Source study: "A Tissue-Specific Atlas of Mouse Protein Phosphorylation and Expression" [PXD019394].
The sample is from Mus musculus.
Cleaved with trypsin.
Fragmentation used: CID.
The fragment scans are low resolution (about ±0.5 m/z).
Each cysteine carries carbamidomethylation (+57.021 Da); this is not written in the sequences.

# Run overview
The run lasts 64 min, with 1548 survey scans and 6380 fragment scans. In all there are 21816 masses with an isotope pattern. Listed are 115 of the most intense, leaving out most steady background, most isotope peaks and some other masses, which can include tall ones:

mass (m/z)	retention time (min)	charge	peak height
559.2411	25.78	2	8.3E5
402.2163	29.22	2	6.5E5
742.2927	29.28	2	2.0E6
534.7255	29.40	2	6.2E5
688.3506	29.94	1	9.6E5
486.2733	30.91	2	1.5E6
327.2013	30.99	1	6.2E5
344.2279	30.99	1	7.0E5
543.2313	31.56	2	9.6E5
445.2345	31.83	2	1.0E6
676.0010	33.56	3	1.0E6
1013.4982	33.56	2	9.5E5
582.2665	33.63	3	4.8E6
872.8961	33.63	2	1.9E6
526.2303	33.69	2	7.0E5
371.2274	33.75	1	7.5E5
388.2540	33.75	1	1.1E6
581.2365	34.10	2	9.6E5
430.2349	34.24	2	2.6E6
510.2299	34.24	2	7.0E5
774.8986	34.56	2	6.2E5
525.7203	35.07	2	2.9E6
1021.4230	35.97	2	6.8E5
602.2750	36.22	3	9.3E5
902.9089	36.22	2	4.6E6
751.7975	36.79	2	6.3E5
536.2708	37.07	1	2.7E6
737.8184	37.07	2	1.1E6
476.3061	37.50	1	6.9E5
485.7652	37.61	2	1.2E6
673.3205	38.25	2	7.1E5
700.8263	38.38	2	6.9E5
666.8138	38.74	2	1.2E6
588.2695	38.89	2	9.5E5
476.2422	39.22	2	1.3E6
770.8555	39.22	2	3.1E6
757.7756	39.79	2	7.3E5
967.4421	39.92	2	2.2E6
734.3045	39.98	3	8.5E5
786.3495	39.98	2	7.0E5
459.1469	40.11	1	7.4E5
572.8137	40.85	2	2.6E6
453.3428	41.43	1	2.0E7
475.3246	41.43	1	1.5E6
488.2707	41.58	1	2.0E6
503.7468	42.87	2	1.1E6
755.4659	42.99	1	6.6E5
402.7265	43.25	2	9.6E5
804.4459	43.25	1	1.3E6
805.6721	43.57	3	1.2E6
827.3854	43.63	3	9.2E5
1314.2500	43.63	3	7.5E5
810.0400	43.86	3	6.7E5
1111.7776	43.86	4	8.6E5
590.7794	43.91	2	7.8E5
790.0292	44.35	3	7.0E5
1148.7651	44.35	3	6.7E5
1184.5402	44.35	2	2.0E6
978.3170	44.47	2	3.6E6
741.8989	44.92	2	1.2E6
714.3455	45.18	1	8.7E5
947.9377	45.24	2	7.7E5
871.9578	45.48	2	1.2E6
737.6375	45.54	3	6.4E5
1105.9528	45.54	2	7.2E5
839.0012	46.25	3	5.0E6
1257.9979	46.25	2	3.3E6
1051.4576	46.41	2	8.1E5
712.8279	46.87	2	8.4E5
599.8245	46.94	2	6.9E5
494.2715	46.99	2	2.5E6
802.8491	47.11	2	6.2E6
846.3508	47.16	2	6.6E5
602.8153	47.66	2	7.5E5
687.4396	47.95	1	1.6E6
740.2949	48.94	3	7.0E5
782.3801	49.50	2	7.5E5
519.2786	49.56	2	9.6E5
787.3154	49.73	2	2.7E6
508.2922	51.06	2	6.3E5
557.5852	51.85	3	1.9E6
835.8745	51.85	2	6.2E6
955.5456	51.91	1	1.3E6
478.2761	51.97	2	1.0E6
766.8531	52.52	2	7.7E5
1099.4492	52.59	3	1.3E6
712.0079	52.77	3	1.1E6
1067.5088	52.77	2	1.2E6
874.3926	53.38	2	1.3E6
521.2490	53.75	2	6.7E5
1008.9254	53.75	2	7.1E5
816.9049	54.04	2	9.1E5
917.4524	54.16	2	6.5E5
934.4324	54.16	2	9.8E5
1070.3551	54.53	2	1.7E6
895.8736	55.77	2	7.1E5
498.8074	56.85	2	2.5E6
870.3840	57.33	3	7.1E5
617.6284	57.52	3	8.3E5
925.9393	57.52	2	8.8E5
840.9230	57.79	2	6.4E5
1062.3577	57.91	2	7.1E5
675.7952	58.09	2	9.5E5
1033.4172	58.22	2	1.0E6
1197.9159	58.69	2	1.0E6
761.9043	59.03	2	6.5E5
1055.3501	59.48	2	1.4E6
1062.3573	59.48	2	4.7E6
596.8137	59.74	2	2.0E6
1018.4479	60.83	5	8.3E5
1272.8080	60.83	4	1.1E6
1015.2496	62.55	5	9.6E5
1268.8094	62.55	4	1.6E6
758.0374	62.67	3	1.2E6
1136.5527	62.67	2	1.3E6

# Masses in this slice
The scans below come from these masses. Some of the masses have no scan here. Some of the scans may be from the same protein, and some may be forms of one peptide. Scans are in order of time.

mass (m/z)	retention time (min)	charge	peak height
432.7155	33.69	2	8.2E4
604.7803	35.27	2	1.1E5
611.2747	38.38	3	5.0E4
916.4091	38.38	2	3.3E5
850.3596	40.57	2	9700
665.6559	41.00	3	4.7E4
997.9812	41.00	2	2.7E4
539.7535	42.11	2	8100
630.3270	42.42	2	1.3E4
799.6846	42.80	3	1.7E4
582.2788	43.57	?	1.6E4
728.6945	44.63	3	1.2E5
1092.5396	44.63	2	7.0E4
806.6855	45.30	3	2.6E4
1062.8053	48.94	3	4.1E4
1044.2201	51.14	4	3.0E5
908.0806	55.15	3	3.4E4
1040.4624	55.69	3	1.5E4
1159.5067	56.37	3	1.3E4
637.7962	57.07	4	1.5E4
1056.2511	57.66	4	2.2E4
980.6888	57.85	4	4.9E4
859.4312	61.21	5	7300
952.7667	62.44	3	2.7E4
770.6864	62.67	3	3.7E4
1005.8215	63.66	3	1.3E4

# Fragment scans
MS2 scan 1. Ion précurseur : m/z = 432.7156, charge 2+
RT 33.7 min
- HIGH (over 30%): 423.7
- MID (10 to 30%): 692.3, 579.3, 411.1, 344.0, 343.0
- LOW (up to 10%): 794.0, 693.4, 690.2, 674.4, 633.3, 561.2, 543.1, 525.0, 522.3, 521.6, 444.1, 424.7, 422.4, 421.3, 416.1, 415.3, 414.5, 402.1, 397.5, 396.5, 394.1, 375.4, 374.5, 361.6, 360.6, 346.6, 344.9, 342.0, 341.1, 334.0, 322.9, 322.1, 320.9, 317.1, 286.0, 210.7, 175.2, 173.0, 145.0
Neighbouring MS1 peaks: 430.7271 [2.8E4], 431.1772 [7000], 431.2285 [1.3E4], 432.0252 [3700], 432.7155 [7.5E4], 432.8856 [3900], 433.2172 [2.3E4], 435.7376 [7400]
Matched peaks:
y2: 322.1
y3: 421.3
y4: 522.3
y5: 579.3
y6: 692.3
y6 2+: 346.6
b1: 173.0
b2: 286.0
b3: 343.0
b4: 444.1
b6: 690.2
y6-H2O: 674.4
p-H2O 2+: 423.7
y3 isotope: 422.4
y6 isotope: 693.4
Sequences that fit:
  (carb)-ELGTVM(ox)R, probable
Source protein: Calmodulin-1 (Calm1, P0DP26) (or a close relative)

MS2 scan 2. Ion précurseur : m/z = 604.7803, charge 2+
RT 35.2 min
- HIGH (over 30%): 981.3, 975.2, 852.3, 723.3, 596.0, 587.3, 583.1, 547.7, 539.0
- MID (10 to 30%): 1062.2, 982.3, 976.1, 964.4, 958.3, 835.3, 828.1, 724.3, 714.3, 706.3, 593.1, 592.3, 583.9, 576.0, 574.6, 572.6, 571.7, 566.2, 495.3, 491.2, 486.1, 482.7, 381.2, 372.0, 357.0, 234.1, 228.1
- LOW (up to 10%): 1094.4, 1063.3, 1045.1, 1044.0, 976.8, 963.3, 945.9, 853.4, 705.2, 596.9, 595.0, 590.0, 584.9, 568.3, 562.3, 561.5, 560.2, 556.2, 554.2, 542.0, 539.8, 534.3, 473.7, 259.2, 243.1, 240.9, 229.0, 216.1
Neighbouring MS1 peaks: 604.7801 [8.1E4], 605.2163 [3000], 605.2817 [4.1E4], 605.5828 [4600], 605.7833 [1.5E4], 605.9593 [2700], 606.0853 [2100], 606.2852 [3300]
Matched peaks:
y2: 234.1
y3: 381.2
y4: 495.3
y6: 723.3
y7: 852.3
y8: 981.3
y8 2+: 491.2
y9: 1094.4
y9 2+: 547.7
b2: 228.1
b3: 357.0
b4: 486.1
b6: 714.3
b7: 828.1
b8: 975.2
b9: 1062.2
y2-H2O: 216.1
y6-H2O: 705.2
y6-NH3: 706.3
y7-NH3: 835.3
y8-H2O: 963.3
y8-NH3: 964.4
b5-NH3: 583.1
b8-NH3: 958.3
p-H2O 2+: 596.0
y6 isotope: 724.3
y7 isotope: 853.4
b8 isotope: 976.1
y8 isotope: 982.3
b9 isotope: 1063.3
Sequences that fit:
  (carb)-AIEENNNFSK, possible
  (carb)-ALEENNNFSK, possible
Source protein: Stathmin (Stmn1, P54227) (or a close relative)

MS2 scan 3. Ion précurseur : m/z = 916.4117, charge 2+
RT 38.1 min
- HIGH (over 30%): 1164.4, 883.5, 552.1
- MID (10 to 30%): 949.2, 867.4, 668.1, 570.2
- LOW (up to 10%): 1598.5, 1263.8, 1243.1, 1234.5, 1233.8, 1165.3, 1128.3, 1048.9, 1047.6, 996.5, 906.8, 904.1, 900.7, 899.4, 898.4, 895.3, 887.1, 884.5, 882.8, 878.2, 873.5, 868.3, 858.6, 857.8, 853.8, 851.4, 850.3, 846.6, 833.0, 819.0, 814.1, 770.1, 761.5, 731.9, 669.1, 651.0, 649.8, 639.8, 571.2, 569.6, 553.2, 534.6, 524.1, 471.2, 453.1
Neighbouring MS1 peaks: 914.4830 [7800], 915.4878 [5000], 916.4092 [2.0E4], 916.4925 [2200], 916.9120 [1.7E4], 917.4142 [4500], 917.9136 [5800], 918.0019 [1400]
Matched peaks:
y8: 883.5
y9: 996.5
y10 2+: 534.6
y11: 1164.4
y16 2+: 833.0
b6: 668.1
b9: 949.2
b5-H3PO4: 471.2
b5-NH3: 552.1
b6-H3PO4: 570.2
b9-H3PO4: 851.4
p-H3PO4 2+: 867.4
b5-NH3 isotope: 553.2
b6-H3PO4 isotope: 571.2
b6 isotope: 669.1
y8 isotope: 884.5
y11 isotope: 1165.3
Sequences that fit:
  S(ph)SDQAVPAIPTSNSYSK, likely
  SS(ph)DQAVPAIPTSNSYSK, unlikely
Source protein: Serine/threonine-protein kinase MARK2 (Mark2, Q05512)

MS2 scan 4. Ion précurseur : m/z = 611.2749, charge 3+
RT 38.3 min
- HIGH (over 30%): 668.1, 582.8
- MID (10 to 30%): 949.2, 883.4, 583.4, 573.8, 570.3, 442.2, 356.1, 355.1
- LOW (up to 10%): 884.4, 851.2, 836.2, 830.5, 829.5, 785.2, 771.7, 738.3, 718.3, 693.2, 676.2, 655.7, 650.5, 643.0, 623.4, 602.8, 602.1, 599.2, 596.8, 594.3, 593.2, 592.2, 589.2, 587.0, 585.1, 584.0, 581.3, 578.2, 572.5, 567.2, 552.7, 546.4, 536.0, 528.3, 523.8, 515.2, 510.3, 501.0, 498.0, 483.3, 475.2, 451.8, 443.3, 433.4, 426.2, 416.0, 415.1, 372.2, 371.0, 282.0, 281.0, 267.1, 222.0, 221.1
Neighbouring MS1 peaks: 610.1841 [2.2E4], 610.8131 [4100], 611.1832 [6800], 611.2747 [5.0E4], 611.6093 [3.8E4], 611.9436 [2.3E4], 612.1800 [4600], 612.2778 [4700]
Matched peaks:
y8: 883.4
y8 2+: 442.2
y11 2+: 582.8
b4: 498.0
b8: 836.2
b9: 949.2
b6-H3PO4: 570.3
b8-H3PO4: 738.3
b9-H3PO4: 851.2
y11-H2O 2+ or b11 2+: 573.8
b6 or y13 2+: 668.1
y8 isotope: 884.4
Sequences that fit:
  SS(ph)DQAVPAIPTSNSYSK, possible
  S(ph)SDQAVPAIPTSNSYSK, possible
Source protein: Serine/threonine-protein kinase MARK2 (Mark2, Q05512)

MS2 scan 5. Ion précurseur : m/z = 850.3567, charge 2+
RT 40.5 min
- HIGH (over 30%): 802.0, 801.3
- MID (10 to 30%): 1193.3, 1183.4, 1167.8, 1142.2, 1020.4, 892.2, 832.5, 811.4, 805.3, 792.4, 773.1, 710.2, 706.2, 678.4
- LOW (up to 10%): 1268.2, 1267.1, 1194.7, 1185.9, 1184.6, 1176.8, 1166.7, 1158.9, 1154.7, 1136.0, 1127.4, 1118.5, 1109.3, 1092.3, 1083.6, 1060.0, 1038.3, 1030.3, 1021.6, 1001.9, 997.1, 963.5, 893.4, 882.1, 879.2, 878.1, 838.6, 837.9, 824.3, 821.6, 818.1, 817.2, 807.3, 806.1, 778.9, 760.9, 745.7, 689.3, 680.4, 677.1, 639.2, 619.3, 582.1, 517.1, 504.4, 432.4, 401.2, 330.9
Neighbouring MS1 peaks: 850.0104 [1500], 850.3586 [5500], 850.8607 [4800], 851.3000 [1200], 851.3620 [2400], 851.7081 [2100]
Matched peaks:
y4: 504.4
y5: 619.3
y6: 706.2
y7: 805.3
y8: 892.2
y9: 963.5
y10: 1020.4
y11: 1183.4
b2: 330.9
b4: 517.1
y6-NH3: 689.3
b5-H3PO4: 582.1
b6-H3PO4: 639.2
b7-H3PO4: 710.2
p-H3PO4 2+: 801.3
y8 isotope: 893.4
y10 isotope: 1021.6
Sequences that fit:
  YS(ph)SVYGASVSDEDLK, likely
  YSS(ph)VYGASVSDEDLK, unlikely
Source protein: MICOS complex subunit Mic19 (Chchd3, Q9CRB9)

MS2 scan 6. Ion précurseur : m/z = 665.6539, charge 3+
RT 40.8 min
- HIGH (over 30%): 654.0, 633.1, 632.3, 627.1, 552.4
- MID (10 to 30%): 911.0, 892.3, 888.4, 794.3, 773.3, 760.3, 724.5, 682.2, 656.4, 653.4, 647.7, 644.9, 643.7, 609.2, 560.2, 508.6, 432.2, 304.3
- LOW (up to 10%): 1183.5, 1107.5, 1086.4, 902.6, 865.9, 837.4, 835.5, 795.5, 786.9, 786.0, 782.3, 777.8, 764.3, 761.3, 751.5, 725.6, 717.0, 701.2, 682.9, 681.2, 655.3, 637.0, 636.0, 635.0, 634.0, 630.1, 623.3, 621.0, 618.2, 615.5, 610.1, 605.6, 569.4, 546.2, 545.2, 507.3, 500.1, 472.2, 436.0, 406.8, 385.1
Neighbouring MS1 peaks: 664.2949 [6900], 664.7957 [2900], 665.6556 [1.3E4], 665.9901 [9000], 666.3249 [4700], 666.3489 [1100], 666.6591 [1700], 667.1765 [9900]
Matched peaks:
y2: 304.3
y3: 432.2
y5: 632.3
y6: 760.3
y7: 888.4
y9 2+: 552.4
y12 2+: 701.2
y14 2+: 786.9
y16 2+: 865.9
b9: 892.3
b11: 1107.5
b12 2+: 618.2
b13 2+: 682.2
b15 2+: 782.3
b17 2+: 911.0
b8-H3PO4: 681.2
b9-H3PO4: 794.3
b12-H3PO4 2+: 569.4
b14-H2O 2+: 717.0
b15-H2O 2+: 773.3
y10 2+ or b12-H2O 2+: 609.2
p-H3PO4 3+: 633.1
b9-H3PO4 isotope: 795.5
Sequences that fit:
  S(ph)PGTATLALSQQQSLQER, probable
Source protein: Splicing factor Cactin (Cactin, Q9CS00)

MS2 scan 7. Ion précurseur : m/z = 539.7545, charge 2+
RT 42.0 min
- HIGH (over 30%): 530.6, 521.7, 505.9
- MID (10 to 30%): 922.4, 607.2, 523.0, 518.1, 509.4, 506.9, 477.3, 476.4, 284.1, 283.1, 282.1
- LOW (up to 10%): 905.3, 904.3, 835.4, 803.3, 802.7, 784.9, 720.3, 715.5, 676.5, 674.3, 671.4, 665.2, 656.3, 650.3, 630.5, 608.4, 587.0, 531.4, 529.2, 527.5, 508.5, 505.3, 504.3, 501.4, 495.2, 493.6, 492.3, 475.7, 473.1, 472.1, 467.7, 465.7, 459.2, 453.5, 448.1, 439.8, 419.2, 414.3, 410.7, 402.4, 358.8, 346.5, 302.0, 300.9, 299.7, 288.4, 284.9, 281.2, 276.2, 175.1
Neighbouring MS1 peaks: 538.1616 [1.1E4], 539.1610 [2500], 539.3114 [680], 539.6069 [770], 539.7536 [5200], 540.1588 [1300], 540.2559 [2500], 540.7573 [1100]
Matched peaks:
y2: 276.2
y4: 492.3
y5: 607.2
y6: 720.3
y7: 835.4
y8: 922.4
b4: 472.1
p-H2O 2+: 530.6
b4 isotope: 473.1
y5 isotope: 608.4
Sequences that fit:
  (carb)-LSDLDSETR, probable
Source protein: Nuclear migration protein nudC (Nudc, O35685)

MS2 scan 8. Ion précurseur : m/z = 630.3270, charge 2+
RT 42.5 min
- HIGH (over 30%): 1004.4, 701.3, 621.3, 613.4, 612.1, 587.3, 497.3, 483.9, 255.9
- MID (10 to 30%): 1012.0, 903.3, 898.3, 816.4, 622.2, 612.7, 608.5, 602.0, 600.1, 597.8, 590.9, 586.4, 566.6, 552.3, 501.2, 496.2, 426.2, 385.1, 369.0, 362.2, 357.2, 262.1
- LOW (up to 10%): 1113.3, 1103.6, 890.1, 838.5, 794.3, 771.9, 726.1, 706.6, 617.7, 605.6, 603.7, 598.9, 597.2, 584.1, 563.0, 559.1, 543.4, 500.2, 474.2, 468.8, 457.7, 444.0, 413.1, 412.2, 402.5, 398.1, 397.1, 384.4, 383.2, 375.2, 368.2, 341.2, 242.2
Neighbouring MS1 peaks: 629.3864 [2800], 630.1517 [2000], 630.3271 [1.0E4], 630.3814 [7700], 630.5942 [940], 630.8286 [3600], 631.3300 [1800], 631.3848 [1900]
Matched peaks:
y3: 362.2
y6: 701.3
y7: 816.4
y8: 903.3
y9: 1004.4
y10: 1103.6
y10 2+: 552.3
b2: 255.9
b3: 357.2
b4: 444.0
b5: 559.1
b8: 898.3
b10: 1113.3
y10-H2O 2+: 543.4
b4-H2O: 426.2
p-H2O 2+: 621.3
Sequences that fit:
  (carb)-LVTSDPEINTK, probable
Source protein: Nuclear migration protein nudC (Nudc, O35685)

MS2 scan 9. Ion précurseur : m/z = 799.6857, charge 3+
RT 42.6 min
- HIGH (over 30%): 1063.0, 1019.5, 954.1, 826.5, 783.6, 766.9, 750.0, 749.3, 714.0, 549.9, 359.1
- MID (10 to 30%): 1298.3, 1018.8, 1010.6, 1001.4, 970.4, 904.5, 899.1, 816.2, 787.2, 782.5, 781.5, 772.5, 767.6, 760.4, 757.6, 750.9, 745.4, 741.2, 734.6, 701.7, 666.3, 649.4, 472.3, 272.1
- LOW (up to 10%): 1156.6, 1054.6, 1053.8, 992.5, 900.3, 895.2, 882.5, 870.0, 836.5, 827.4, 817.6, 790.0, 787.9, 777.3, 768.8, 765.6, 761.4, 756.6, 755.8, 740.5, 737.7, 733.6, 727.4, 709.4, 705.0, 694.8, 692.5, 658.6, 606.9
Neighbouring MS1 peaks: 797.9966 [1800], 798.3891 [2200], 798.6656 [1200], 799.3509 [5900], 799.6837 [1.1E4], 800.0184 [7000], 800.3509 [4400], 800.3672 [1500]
Matched peaks:
y2: 272.1
y3: 359.1
y4: 472.3
y7: 745.4
y8: 816.2
y10: 1001.4
y11 2+: 549.9
y12 2+: 606.9
y15 2+: 749.3
y17 2+: 836.5
y20 2+: 992.5
b8: 899.1
b12: 1298.3
b16 2+: 826.5
b17 2+: 870.0
b20 2+: 1019.5
b21 2+: 1063.0
y7-H2O: 727.4
b7-H3PO4: 714.0
b13-H3PO4 2+: 649.4
b16-H3PO4 2+: 777.3
b18-H2O 2+: 904.5
b19-H2O 2+: 954.1
b20-H3PO4 2+: 970.4
b20-H2O 2+: 1010.6
b21-H2O 2+: 1053.8
p-H3PO4 3+: 766.9
Sequences that fit:
  MNS(ph)PSQSSPGMNPGQASSVLSPR as its M+1 isotope, probable
  MNSPSQSS(ph)PGMNPGQASSVLSPR as its M+1 isotope, unlikely
  MNSPS(ph)QSSPGMNPGQASSVLSPR as its M+1 isotope, unlikely
Source protein: Nuclear receptor coactivator 2 (Ncoa2, Q61026)

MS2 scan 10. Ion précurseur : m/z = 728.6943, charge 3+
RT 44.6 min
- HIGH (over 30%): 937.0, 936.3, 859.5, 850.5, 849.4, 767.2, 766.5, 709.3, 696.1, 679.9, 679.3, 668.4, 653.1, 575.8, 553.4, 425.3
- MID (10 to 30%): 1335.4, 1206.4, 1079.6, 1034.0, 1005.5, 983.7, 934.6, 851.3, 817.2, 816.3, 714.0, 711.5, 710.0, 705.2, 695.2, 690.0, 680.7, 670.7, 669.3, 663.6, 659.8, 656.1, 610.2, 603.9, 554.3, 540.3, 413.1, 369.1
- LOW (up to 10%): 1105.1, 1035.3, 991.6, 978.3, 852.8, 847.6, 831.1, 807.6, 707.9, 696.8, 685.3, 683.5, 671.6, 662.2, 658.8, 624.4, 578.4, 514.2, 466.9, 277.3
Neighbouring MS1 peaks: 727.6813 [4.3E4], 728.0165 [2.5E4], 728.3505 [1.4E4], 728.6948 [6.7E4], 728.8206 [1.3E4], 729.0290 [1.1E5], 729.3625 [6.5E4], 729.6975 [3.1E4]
Matched peaks:
y5 2+: 277.3
y6: 624.4
y8: 849.4
y8 2+: 425.3
y9: 978.3
y10: 1079.6
y10 2+: 540.3
y11 2+: 575.8
y14 2+: 709.3
y15 2+: 766.5
y16 2+: 831.1
y17 2+: 859.5
b4: 466.9
b6: 653.1
b12: 1206.4
b12 2+: 603.9
b13: 1335.4
b13 2+: 668.4
b20 2+: 1005.5
b4-H3PO4: 369.1
b14-H2O 2+: 707.9
b11 2+ or y5: 553.4
b16 2+ or b17-H3PO4 2+: 816.3
p-H3PO4 3+: 696.1
y8 isotope: 850.5
Sequences that fit:
  SIS(ph)VGENPGLATEPQAPAPIR, likely
  S(ph)ISVGENPGLATEPQAPAPIR, unlikely
Source protein: Mapkbp1 protein (Mapkbp1, Q921Q9)

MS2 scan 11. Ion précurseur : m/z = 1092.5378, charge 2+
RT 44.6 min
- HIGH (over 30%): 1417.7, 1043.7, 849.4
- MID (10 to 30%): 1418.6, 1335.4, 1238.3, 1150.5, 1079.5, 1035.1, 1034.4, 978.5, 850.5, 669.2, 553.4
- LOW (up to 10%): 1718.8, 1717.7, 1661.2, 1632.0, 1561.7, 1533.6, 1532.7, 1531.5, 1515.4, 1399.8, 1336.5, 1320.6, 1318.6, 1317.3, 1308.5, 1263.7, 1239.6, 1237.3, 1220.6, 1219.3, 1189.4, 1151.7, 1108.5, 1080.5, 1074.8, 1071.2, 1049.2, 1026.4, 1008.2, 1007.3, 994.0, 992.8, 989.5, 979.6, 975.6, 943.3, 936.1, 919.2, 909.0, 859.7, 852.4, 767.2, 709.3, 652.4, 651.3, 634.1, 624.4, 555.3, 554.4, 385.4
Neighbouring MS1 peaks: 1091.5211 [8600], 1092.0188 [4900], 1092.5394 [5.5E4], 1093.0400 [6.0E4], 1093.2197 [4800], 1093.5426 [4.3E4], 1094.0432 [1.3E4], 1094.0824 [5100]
Matched peaks:
y3: 385.4
y5: 553.4
y6: 624.4
y8: 849.4
y9: 978.5
y10: 1079.5
y11: 1150.5
y12: 1263.7
y13: 1320.6
y14: 1417.7
y14 2+: 709.3
y17: 1717.7
y18 2+: 909.0
y19 2+: 992.8
b7: 767.2
b10: 1034.4
b13: 1335.4
y14-H2O: 1399.8
y19-H3PO4 2+: 943.3
b6-H3PO4: 555.3
b7-H3PO4: 669.2
b11-H3PO4: 1007.3
b12-H3PO4: 1108.5
b12-NH3: 1189.4
b13-H3PO4: 1237.3
b13-NH3: 1318.6
b16-H3PO4: 1533.6
p-H3PO4 2+: 1043.7
y5 isotope: 554.4
y8 isotope: 850.5
y9 isotope: 979.6
b11-H3PO4 isotope: 1008.2
y10 isotope: 1080.5
y11 isotope: 1151.7
b13 isotope: 1336.5
y14 isotope: 1418.6
y17 isotope: 1718.8
Sequences that fit:
  SIS(ph)VGENPGLATEPQAPAPIR, likely
  S(ph)ISVGENPGLATEPQAPAPIR, unlikely
Source protein: Mapkbp1 protein (Mapkbp1, Q921Q9)

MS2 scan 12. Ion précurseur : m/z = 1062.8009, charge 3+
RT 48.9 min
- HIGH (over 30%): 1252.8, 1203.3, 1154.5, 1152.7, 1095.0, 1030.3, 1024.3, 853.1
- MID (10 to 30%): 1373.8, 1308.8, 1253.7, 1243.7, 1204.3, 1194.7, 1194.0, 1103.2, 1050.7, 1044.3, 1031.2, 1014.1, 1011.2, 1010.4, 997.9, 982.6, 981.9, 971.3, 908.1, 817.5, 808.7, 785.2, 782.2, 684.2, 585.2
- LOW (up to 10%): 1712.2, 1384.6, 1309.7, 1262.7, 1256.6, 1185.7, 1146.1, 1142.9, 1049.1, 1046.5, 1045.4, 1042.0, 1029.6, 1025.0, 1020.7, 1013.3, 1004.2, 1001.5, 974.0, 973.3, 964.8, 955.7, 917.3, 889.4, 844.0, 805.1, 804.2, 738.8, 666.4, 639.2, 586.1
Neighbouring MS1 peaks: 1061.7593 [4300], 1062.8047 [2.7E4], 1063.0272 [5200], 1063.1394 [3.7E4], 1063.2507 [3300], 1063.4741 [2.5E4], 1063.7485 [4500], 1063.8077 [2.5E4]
Matched peaks:
y9: 1001.5
y12: 1308.8
y15 2+: 817.5
y16 2+: 853.1
y17 2+: 917.3
y21 2+: 1095.0
y22 2+: 1152.7
y23 2+: 1203.3
y24 2+: 1252.8
y26 2+: 1373.8
b7: 782.2
y16-H3PO4 2+: 804.2
y16-H2O 2+: 844.0
y17-H2O 2+: 908.1
y20-H2O 2+: 1050.7
y23-H3PO4 2+: 1154.5
y24-H2O 2+: 1243.7
b6-H3PO4: 585.2
b7-H3PO4: 684.2
b10-H3PO4: 971.3
b14-H3PO4: 1384.6
b21-H3PO4 2+: 1044.3
p-H3PO4 3+: 1030.3
b6-H3PO4 isotope: 586.1
y12 isotope: 1309.7
Sequences that fit:
  SGS(ph)EEIVTDAGDLQAGTS(ph)LHGSQELLANAR, unlikely
  S(ph)GSEEIVTDAGDLQAGTS(ph)LHGSQELLANAR, unlikely
  SGS(ph)EEIVTDAGDLQAGTSLHGS(ph)QELLANAR, unlikely
  S(ph)GSEEIVTDAGDLQAGTSLHGS(ph)QELLANAR, unlikely
Source protein: Piezo-type mechanosensitive ion channel component 1 (Piezo1, E2JF22), if the peptide is right

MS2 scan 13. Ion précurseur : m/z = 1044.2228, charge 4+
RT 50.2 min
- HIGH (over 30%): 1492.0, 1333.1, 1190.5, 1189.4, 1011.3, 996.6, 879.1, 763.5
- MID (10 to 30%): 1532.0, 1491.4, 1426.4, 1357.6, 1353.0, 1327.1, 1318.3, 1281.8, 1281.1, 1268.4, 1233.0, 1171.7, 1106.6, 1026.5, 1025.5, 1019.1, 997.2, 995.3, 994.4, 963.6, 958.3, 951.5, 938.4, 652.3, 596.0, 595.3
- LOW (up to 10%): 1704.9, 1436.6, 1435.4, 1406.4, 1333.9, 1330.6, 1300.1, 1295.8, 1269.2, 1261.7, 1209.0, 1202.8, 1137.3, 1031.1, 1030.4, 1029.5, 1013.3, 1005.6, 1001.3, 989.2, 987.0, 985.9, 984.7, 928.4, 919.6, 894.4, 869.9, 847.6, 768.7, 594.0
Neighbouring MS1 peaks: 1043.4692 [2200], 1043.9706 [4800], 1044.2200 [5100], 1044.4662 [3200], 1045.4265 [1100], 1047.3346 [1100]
Matched peaks: no ion series assigned
Sequences that fit: none found

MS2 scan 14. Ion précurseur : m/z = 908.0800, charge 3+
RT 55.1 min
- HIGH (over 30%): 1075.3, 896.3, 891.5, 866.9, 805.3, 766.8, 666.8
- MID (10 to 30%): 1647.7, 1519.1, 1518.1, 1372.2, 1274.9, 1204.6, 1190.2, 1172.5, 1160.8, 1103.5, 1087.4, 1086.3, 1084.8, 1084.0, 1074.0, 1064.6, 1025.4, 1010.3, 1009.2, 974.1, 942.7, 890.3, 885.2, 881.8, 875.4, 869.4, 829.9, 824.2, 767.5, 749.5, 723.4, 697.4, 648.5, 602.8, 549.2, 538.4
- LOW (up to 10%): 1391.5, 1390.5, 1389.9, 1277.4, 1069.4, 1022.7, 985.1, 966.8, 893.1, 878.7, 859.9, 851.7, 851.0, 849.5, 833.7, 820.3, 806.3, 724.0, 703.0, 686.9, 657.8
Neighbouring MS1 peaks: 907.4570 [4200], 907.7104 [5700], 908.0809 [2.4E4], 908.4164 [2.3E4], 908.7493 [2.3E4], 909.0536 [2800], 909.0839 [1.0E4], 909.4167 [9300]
Matched peaks:
y5: 549.2
y6: 648.5
y7: 749.5
y8: 820.3
y9: 891.5
y12: 1204.6
y12 2+: 602.8
y13 2+: 666.8
y14 2+: 723.4
y15 2+: 766.8
y17 2+: 866.9
y19 2+: 966.8
y21 2+: 1084.0
b5: 703.0
b11: 1277.4
b12: 1390.5
b14: 1647.7
b20 2+: 1087.4
b24 2+: 1274.9
b7-H3PO4: 805.3
b12-H2O 2+: 686.9
b23-H3PO4 2+: 1190.2
y11 2+ or b4-H2O: 538.4
y11 or y21-H2O 2+: 1075.3
b10-H2O or b22-H2O 2+: 1172.5
b7-H3PO4 isotope: 806.3
b12 isotope: 1391.5
Sequences that fit:
  S(ph)QMEFSISSLSIQEPSAATVTSDAR, possible
  SQMEFS(ph)ISSLSIQEPSAATVTSDAR, unlikely
  SQMEFSIS(ph)SLSIQEPSAATVTSDAR, unlikely
Source protein: Uncharacterized protein C1orf198 homolog (Q8C3W1)

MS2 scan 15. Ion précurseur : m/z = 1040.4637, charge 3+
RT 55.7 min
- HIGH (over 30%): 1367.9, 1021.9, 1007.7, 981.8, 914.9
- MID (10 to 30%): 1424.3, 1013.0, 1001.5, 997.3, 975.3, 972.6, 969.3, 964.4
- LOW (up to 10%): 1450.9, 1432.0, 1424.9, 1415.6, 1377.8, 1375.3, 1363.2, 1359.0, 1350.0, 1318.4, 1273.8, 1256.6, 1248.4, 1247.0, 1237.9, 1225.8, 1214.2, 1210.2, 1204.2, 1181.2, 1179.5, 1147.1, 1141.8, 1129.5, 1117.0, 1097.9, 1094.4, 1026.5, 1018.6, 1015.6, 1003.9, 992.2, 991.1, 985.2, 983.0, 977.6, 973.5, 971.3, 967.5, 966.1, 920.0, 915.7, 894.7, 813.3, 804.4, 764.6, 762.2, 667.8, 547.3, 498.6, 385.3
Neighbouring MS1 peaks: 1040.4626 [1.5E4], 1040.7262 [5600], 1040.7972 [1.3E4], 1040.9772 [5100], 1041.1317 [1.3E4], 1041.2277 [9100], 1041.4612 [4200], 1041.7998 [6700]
Matched peaks:
y3: 385.3
y18 2+: 967.5
y22 2+: 1179.5
b5: 547.3
b7: 762.2
b18 2+: 975.3
b19 2+: 1018.6
b22 2+: 1147.1
b24 2+: 1247.0
b26 2+: 1367.9
b22-H3PO4 2+: 1097.9
b23-H3PO4 2+: 1141.8
b26-H2O 2+: 1359.0
b28-H3PO4 2+: 1424.3
y17-H2O 2+ or y8: 914.9
b9-NH3 or b19-H3PO4 2+: 969.3
y26 2+ or b27-H2O 2+: 1415.6
p-H3PO4 3+: 1007.7
Sequences that fit:
  DSSQESQS(ph)GTVSDAELSCSGISSLEILPR, unlikely
  DSSQESQSGT(ph)VSDAELSCSGISSLEILPR, unlikely
  DSSQESQSGTVSDAELS(ph)CSGISSLEILPR, unlikely
  DSSQESQSGTVS(ph)DAELSCSGISSLEILPR, unlikely
Source protein: Deoxynucleotidyltransferase terminal-interacting protein 2 (Dnttip2, Q8R2M2), if the peptide is right

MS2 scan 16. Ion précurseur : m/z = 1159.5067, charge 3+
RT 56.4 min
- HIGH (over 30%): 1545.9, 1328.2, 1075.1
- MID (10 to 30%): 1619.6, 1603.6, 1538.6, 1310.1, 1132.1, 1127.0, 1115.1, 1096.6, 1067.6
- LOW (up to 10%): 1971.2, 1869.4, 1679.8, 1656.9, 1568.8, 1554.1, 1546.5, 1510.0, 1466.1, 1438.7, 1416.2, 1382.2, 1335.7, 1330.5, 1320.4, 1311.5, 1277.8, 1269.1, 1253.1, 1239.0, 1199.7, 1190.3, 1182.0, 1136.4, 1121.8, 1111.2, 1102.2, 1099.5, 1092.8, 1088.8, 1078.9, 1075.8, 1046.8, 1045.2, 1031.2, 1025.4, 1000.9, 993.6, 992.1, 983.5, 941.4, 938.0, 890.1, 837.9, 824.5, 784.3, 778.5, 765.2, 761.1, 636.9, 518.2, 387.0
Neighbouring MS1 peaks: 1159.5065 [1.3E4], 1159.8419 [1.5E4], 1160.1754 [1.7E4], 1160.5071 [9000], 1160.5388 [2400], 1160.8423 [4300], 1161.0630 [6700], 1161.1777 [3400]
Matched peaks:
y3: 387.0
y13: 1416.2
y15 2+: 837.9
y20 2+: 1075.1
y22 2+: 1182.0
b12: 1328.2
b28 2+: 1510.0
b29 2+: 1545.9
b30 2+: 1603.6
b12-H2O: 1310.1
b20-H3PO4 2+: 1025.4
b25-H2O 2+: 1330.5
b30-H3PO4 2+: 1554.1
y19 2+ or b19 2+: 1031.2
y29-H3PO4 2+ or y28 2+: 1538.6
p-H3PO4 3+: 1127.0
Sequences that fit:
  SQSVS(ph)PTSFLTISNEGSEESPCSADDLLADPR, possible
  SQS(ph)VSPTSFLTISNEGSEESPCSADDLLADPR, unlikely
  SQSVSPT(ph)SFLTISNEGSEESPCSADDLLADPR, unlikely
  SQSVSPTS(ph)FLTISNEGSEESPCSADDLLADPR, unlikely
Source protein: Protein FAM117B (Fam117b, Q3U3E2), if the peptide is right

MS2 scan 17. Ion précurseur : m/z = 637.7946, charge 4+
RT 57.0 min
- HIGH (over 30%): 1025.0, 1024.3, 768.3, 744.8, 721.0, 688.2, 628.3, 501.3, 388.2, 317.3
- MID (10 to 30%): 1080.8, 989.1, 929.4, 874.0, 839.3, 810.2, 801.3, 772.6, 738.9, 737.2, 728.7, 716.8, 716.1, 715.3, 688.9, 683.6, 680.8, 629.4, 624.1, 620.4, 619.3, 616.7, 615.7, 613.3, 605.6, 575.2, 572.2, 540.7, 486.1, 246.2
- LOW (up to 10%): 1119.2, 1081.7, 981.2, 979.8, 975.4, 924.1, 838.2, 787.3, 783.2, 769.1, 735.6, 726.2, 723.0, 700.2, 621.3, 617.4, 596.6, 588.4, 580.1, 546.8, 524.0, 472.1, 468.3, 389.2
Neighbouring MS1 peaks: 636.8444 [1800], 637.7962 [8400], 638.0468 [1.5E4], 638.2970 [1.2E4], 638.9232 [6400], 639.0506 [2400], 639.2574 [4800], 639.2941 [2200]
Matched peaks:
y2: 246.2
y3: 317.3
y4: 388.2
y5: 501.3
y6: 572.2
y13 2+: 700.2
y14 2+: 728.7
y15 2+: 810.2
b5: 486.1
b6: 617.4
b7: 688.2
b8: 801.3
b9: 929.4
b13 2+: 683.6
b18 2+: 989.1
b19 2+: 1024.3
b20 2+: 1080.8
b5-H2O: 468.3
b18-H2O 2+: 979.8
b19-H3PO4 2+: 975.4
p-H3PO4 4+: 613.3
y4 isotope: 389.2
Sequences that fit:
  LSAITMALQYGSES(ph)EEDAALAAAR, possible
  LSAITMALQYGS(ph)ESEEDAALAAAR, possible
Source protein: Protein polybromo-1 (Pbrm1, F8VQD1)

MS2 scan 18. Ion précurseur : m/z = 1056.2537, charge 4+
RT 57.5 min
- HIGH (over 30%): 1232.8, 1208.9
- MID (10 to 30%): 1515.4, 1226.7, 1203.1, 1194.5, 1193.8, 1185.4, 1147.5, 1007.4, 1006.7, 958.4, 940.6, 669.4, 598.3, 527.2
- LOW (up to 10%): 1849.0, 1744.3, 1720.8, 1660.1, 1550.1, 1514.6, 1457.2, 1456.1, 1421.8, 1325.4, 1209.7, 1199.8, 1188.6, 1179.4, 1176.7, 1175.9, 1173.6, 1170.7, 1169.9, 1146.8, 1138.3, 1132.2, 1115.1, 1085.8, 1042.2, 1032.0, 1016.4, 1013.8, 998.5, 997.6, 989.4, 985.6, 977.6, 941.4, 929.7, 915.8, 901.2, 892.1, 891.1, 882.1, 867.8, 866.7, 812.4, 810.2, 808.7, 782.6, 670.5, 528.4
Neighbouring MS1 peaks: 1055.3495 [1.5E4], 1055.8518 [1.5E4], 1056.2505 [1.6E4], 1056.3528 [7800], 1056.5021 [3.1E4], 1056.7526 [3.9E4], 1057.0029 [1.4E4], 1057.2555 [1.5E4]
Matched peaks:
y5: 527.2
y6: 598.3
y7: 669.4
y8: 782.6
y12: 1194.5
y18 2+: 998.5
y19 2+: 1042.2
b26 2+: 1421.8
b31 2+: 1720.8
b31 3+: 1147.5
b32 3+: 1185.4
b33 3+: 1208.9
b34 3+: 1232.8
y12-H2O: 1176.7
b9-NH3: 1007.4
b18-H3PO4 2+: 929.7
b22-H2O 2+: 1188.6
b34-H2O 3+: 1226.7
y5 isotope: 528.4
y7 isotope: 670.5
Sequences that fit:
  SS(ph)PPRPQPPPPLLGTVSS(ph)PSSS(ph)PTHLWPSEVIAAPPSAR, unlikely
  S(ph)SPPRPQPPPPLLGTVSS(ph)PSSS(ph)PTHLWPSEVIAAPPSAR, unlikely
  SSPPRPQPPPPLLGTVS(ph)S(ph)PSSS(ph)PTHLWPSEVIAAPPSAR, unlikely
  SS(ph)PPRPQPPPPLLGT(ph)VSSPSSS(ph)PTHLWPSEVIAAPPSAR, unlikely
Source protein: Protein FAM117B (Fam117b, Q3U3E2), if the peptide is right

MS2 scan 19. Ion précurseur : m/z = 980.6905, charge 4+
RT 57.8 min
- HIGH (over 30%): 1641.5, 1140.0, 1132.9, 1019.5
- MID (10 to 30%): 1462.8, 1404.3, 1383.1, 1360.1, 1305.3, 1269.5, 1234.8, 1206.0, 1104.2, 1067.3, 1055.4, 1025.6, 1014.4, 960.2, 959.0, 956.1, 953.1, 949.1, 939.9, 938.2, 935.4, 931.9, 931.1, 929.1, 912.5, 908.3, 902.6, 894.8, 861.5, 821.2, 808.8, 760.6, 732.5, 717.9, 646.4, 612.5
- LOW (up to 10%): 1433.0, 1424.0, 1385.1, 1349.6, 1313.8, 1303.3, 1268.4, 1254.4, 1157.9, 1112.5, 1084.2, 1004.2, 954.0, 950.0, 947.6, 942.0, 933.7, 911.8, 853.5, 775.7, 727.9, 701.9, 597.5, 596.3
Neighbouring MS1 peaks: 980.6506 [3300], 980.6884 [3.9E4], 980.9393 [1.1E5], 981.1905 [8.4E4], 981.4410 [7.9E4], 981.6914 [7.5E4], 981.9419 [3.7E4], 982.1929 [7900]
Matched peaks:
y6: 732.5
y10: 1112.5
y17 2+: 938.2
y18 2+: 1019.5
y21 2+: 1140.0
b13: 1641.5
y13-H2O: 1349.6
b23-H2O 2+: 1360.1
b17-H2O 2+ or y19-H3PO4 2+: 1014.4
b25 2+ or b26-H3PO4 2+: 1433.0
Sequences that fit:
  TFQQIQEEEDDDYPGSYS(ph)PQDPSAGPLLTEELIK, possible
  TFQQIQEEEDDDYPGSYSPQDPS(ph)AGPLLTEELIK, unlikely
  TFQQIQEEEDDDYPGSY(ph)SPQDPSAGPLLTEELIK, unlikely
Source protein: Regulation of nuclear pre-mRNA domain-containing protein 1B (Rprd1b, Q9CSU0)

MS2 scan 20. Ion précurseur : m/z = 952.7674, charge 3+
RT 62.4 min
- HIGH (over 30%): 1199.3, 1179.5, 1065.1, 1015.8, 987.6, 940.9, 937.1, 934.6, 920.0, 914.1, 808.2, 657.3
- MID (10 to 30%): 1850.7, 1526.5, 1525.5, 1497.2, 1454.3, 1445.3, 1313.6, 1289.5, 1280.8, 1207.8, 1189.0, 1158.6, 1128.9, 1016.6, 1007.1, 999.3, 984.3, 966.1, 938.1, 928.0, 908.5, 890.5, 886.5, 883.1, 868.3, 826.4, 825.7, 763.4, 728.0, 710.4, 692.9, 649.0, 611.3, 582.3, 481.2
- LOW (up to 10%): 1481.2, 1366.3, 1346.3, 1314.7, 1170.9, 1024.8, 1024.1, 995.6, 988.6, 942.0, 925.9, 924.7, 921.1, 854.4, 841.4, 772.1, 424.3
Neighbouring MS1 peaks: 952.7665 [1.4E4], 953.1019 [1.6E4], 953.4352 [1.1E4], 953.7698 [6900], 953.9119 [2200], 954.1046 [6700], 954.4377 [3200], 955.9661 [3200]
Matched peaks:
y3: 424.3
y4: 481.2
y5: 582.3
y6: 710.4
y7: 841.4
y11: 1313.6
y11 2+: 657.3
y12 2+: 692.9
y16 2+: 937.1
y17 2+: 987.6
y18 2+: 1015.8
y21 2+: 1199.3
b7: 826.4
b9: 984.3
b17 2+: 934.6
b21 2+: 1189.0
y16-H2O 2+: 928.0
y18-H2O 2+: 1007.1
b7-H2O: 808.2
b13-H2O 2+: 728.0
b14-H2O 2+: 763.4
b15-H3PO4 2+: 772.1
b20-H2O 2+: 1128.9
b24-H2O 2+: 1346.3
b19-H2O 2+ or y19 2+: 1065.1
b21-H2O 2+ or b11-NH3: 1179.5
p-H3PO4 3+: 920.0
y11 isotope: 1314.7
Sequences that fit:
  (pyro)-QLAYS(ph)TVGTPDYIAPEVFMQTGYNK, likely
  (pyro)-QLAY(ph)STVGTPDYIAPEVFMQTGYNK, unlikely
  (pyro)-QLAYST(ph)VGTPDYIAPEVFMQTGYNK, unlikely
Source protein: Serine/threonine-protein kinase 38-like (Stk38l, Q7TSE6)

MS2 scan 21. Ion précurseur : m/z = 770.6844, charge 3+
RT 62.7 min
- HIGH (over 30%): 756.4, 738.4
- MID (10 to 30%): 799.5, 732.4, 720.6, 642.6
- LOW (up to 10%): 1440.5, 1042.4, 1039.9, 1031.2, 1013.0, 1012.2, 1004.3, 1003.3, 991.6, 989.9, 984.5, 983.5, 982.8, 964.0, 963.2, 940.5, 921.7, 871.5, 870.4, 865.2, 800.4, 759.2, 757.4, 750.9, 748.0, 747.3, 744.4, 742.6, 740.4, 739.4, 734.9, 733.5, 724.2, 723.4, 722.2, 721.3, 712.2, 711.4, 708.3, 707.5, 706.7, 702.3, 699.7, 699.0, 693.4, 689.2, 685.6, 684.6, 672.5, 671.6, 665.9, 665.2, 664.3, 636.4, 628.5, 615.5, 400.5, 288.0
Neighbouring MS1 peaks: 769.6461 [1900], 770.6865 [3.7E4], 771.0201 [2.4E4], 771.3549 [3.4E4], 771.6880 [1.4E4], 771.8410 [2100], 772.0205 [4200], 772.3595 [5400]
Matched peaks:
y6: 723.4
y7: 870.4
y12 2+: 664.3
y18 2+: 1012.2
b9: 983.5
b14 2+: 720.6
y15-H3PO4 2+: 759.2
y18-H3PO4 2+: 963.2
y18-H3PO4 3+: 642.6
p-H3PO4 3+: 738.4
Sequences that fit:
  STVT(ph)KVTADVTSAVM(ox)GNPVT(ph)R, likely
  STVTKVT(ph)ADVTSAVM(ox)GNPVT(ph)R, unlikely
  S(ph)TVTKVTADVTSAVM(ox)GNPVT(ph)R, unlikely
  ST(ph)VTKVTADVTSAVM(ox)GNPVT(ph)R, unlikely
Source protein: SCY1-like protein 2 (Scyl2, Q8CFE4)

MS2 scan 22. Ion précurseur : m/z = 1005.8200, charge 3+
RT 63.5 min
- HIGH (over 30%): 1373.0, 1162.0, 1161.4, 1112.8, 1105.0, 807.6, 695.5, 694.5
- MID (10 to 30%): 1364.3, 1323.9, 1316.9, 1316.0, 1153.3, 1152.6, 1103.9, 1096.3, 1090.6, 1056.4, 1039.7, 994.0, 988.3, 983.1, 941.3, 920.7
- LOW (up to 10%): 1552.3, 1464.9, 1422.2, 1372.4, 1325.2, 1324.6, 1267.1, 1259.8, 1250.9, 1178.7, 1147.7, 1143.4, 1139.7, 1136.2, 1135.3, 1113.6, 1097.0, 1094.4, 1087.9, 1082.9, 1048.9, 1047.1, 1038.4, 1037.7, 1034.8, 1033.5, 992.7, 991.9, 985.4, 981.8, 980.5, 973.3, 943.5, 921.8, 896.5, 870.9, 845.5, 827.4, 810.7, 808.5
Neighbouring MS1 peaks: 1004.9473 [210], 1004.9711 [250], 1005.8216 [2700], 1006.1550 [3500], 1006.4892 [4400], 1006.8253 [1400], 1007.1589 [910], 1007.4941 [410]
Matched peaks:
y6: 694.5
y7: 807.6
y8: 920.7
y10: 1090.6
y18 2+: 941.3
b9: 1135.3
b18 2+: 991.9
b20 2+: 1105.0
b23 2+: 1259.8
b24 2+: 1316.0
b25 2+: 1373.0
b8-H2O: 988.3
b15-H3PO4 2+: 827.4
b16-H3PO4 2+: 870.9
b18-H2O 2+: 983.1
b19-H2O 2+: 1039.7
b20-H3PO4 2+: 1056.4
b20-H2O 2+: 1096.3
b21-H3PO4 2+: 1112.8
b21-H2O 2+: 1152.6
b24-H3PO4 2+: 1267.1
b25-H3PO4 2+: 1323.9
b26-H3PO4 2+: 1372.4
y22-H3PO4 2+ or b21-NH3 2+: 1153.3
b21 2+ or b22-H3PO4 2+: 1161.4
y6 isotope: 695.5
y7 isotope: 808.5
y8 isotope: 921.8
b9 isotope: 1136.2
Sequences that fit:
  SDSRS(ph)ES(ph)PEPGYVVTSSGLLLPVLLPR, unlikely
  SDS(ph)RSES(ph)PEPGYVVTSSGLLLPVLLPR, unlikely
  S(ph)DSRSES(ph)PEPGYVVTSSGLLLPVLLPR, unlikely
  SDS(ph)RS(ph)ESPEPGYVVTSSGLLLPVLLPR, unlikely
Source protein: Alsin (Als2, Q920R0)

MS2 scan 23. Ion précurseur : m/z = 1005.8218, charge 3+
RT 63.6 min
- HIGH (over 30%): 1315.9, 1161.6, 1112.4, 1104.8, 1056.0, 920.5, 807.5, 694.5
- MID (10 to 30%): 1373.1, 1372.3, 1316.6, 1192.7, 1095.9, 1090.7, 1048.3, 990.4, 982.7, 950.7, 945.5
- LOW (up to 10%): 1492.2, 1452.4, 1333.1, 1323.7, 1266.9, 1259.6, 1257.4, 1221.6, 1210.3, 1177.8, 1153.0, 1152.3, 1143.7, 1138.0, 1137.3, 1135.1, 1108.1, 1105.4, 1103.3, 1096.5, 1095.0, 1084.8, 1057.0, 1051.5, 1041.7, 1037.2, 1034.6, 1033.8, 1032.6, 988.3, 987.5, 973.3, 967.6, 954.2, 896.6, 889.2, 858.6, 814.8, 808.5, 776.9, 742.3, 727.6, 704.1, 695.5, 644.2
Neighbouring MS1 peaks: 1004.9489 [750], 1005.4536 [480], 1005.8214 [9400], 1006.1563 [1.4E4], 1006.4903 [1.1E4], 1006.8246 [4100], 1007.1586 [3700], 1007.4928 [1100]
Matched peaks:
y6: 694.5
y7: 807.5
y8: 920.5
y9: 1033.8
y10: 1090.7
y11: 1177.8
b6: 742.3
b12: 1452.4
b19 2+: 1048.3
b20 2+: 1104.8
b21 2+: 1161.6
b23 2+: 1259.6
b24 2+: 1315.9
b25 2+: 1373.1
b6-H3PO4: 644.2
b8-H2O: 988.3
b9-H3PO4: 1037.2
b20-H3PO4 2+: 1056.0
b20-H2O 2+: 1095.9
b21-H3PO4 2+: 1112.4
b26-H3PO4 2+: 1372.3
y24 2+ or b25-H3PO4 2+: 1323.7
y6 isotope: 695.5
y7 isotope: 808.5
y9 isotope: 1034.6
Sequences that fit:
  SDS(ph)RSES(ph)PEPGYVVTSSGLLLPVLLPR, unlikely
  SDSRS(ph)ES(ph)PEPGYVVTSSGLLLPVLLPR, unlikely
  S(ph)DSRSES(ph)PEPGYVVTSSGLLLPVLLPR, unlikely
Source protein: Alsin (Als2, Q920R0)

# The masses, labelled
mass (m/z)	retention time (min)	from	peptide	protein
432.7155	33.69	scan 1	(carb)-ELGTVM(ox)R	Calm1 (or a close relative)
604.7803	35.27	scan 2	(carb)-AIEENNNFSK (I or L uncertain)	Stmn1 (or a close relative)
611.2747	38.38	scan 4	SS(ph)DQAVPAIPTSNSYSK (site uncertain)	Mark2
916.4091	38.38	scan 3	S(ph)SDQAVPAIPTSNSYSK (site uncertain)	Mark2
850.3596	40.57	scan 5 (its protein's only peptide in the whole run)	YS(ph)SVYGASVSDEDLK (site uncertain)	Chchd3 (rests on one peptide)
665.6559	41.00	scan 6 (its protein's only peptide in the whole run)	S(ph)PGTATLALSQQQSLQER	Cactin (rests on one peptide)
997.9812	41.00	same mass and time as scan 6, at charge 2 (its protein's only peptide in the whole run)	S(ph)PGTATLALSQQQSLQER	Cactin (rests on one peptide)
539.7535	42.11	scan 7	(carb)-LSDLDSETR	Nudc
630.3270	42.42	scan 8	(carb)-LVTSDPEINTK	Nudc
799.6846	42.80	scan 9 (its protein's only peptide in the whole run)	MNS(ph)PSQSSPGMNPGQASSVLSPR as its M+1 isotope (site uncertain)	Ncoa2 (rests on one peptide)
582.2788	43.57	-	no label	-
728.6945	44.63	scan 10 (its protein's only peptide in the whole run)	SIS(ph)VGENPGLATEPQAPAPIR (site uncertain)	Mapkbp1 (rests on one peptide)
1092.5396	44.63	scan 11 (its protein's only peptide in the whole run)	SIS(ph)VGENPGLATEPQAPAPIR (site uncertain)	Mapkbp1 (rests on one peptide)
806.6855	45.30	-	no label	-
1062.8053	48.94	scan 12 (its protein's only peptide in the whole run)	SGS(ph)EEIVTDAGDLQAGTS(ph)LHGSQELLANAR (only a guess)	Piezo1, if the peptide is right (rests on one peptide)
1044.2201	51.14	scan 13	no label	-
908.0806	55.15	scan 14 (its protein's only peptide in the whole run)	S(ph)QMEFSISSLSIQEPSAATVTSDAR (site uncertain)	Uncharacterized protein C1orf198 homolog (Q8C3W1) (rests on one peptide)
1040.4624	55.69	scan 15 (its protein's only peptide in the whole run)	DSSQESQS(ph)GTVSDAELSCSGISSLEILPR (only a guess)	Dnttip2, if the peptide is right (rests on one peptide)
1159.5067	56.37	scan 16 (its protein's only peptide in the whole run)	SQSVS(ph)PTSFLTISNEGSEESPCSADDLLADPR (uncertain)	Fam117b, if the peptide is right (rests on one peptide)
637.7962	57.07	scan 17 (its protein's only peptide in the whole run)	LSAITMALQYGSES(ph)EEDAALAAAR (site uncertain)	Pbrm1 (rests on one peptide)
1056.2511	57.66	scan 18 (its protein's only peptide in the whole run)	SS(ph)PPRPQPPPPLLGTVSS(ph)PSSS(ph)PTHLWPSEVIAAPPSAR (only a guess)	Fam117b, if the peptide is right (rests on one peptide)
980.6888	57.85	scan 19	TFQQIQEEEDDDYPGSYS(ph)PQDPSAGPLLTEELIK (site uncertain)	Rprd1b
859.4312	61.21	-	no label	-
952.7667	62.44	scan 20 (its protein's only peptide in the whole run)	(pyro)-QLAYS(ph)TVGTPDYIAPEVFMQTGYNK (site uncertain)	Stk38l (rests on one peptide)
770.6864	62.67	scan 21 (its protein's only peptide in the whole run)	STVT(ph)KVTADVTSAVM(ox)GNPVT(ph)R (site uncertain)	Scyl2 (rests on one peptide)
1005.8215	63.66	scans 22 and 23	SDS(ph)RSES(ph)PEPGYVVTSSGLLLPVLLPR (site uncertain)	Als2

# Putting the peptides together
- Scans 7 and 8: 2 peptides of Nuclear migration protein nudC (Nudc, O35685). These scans cover residues 258-268 and 277-285 of its 332 residues.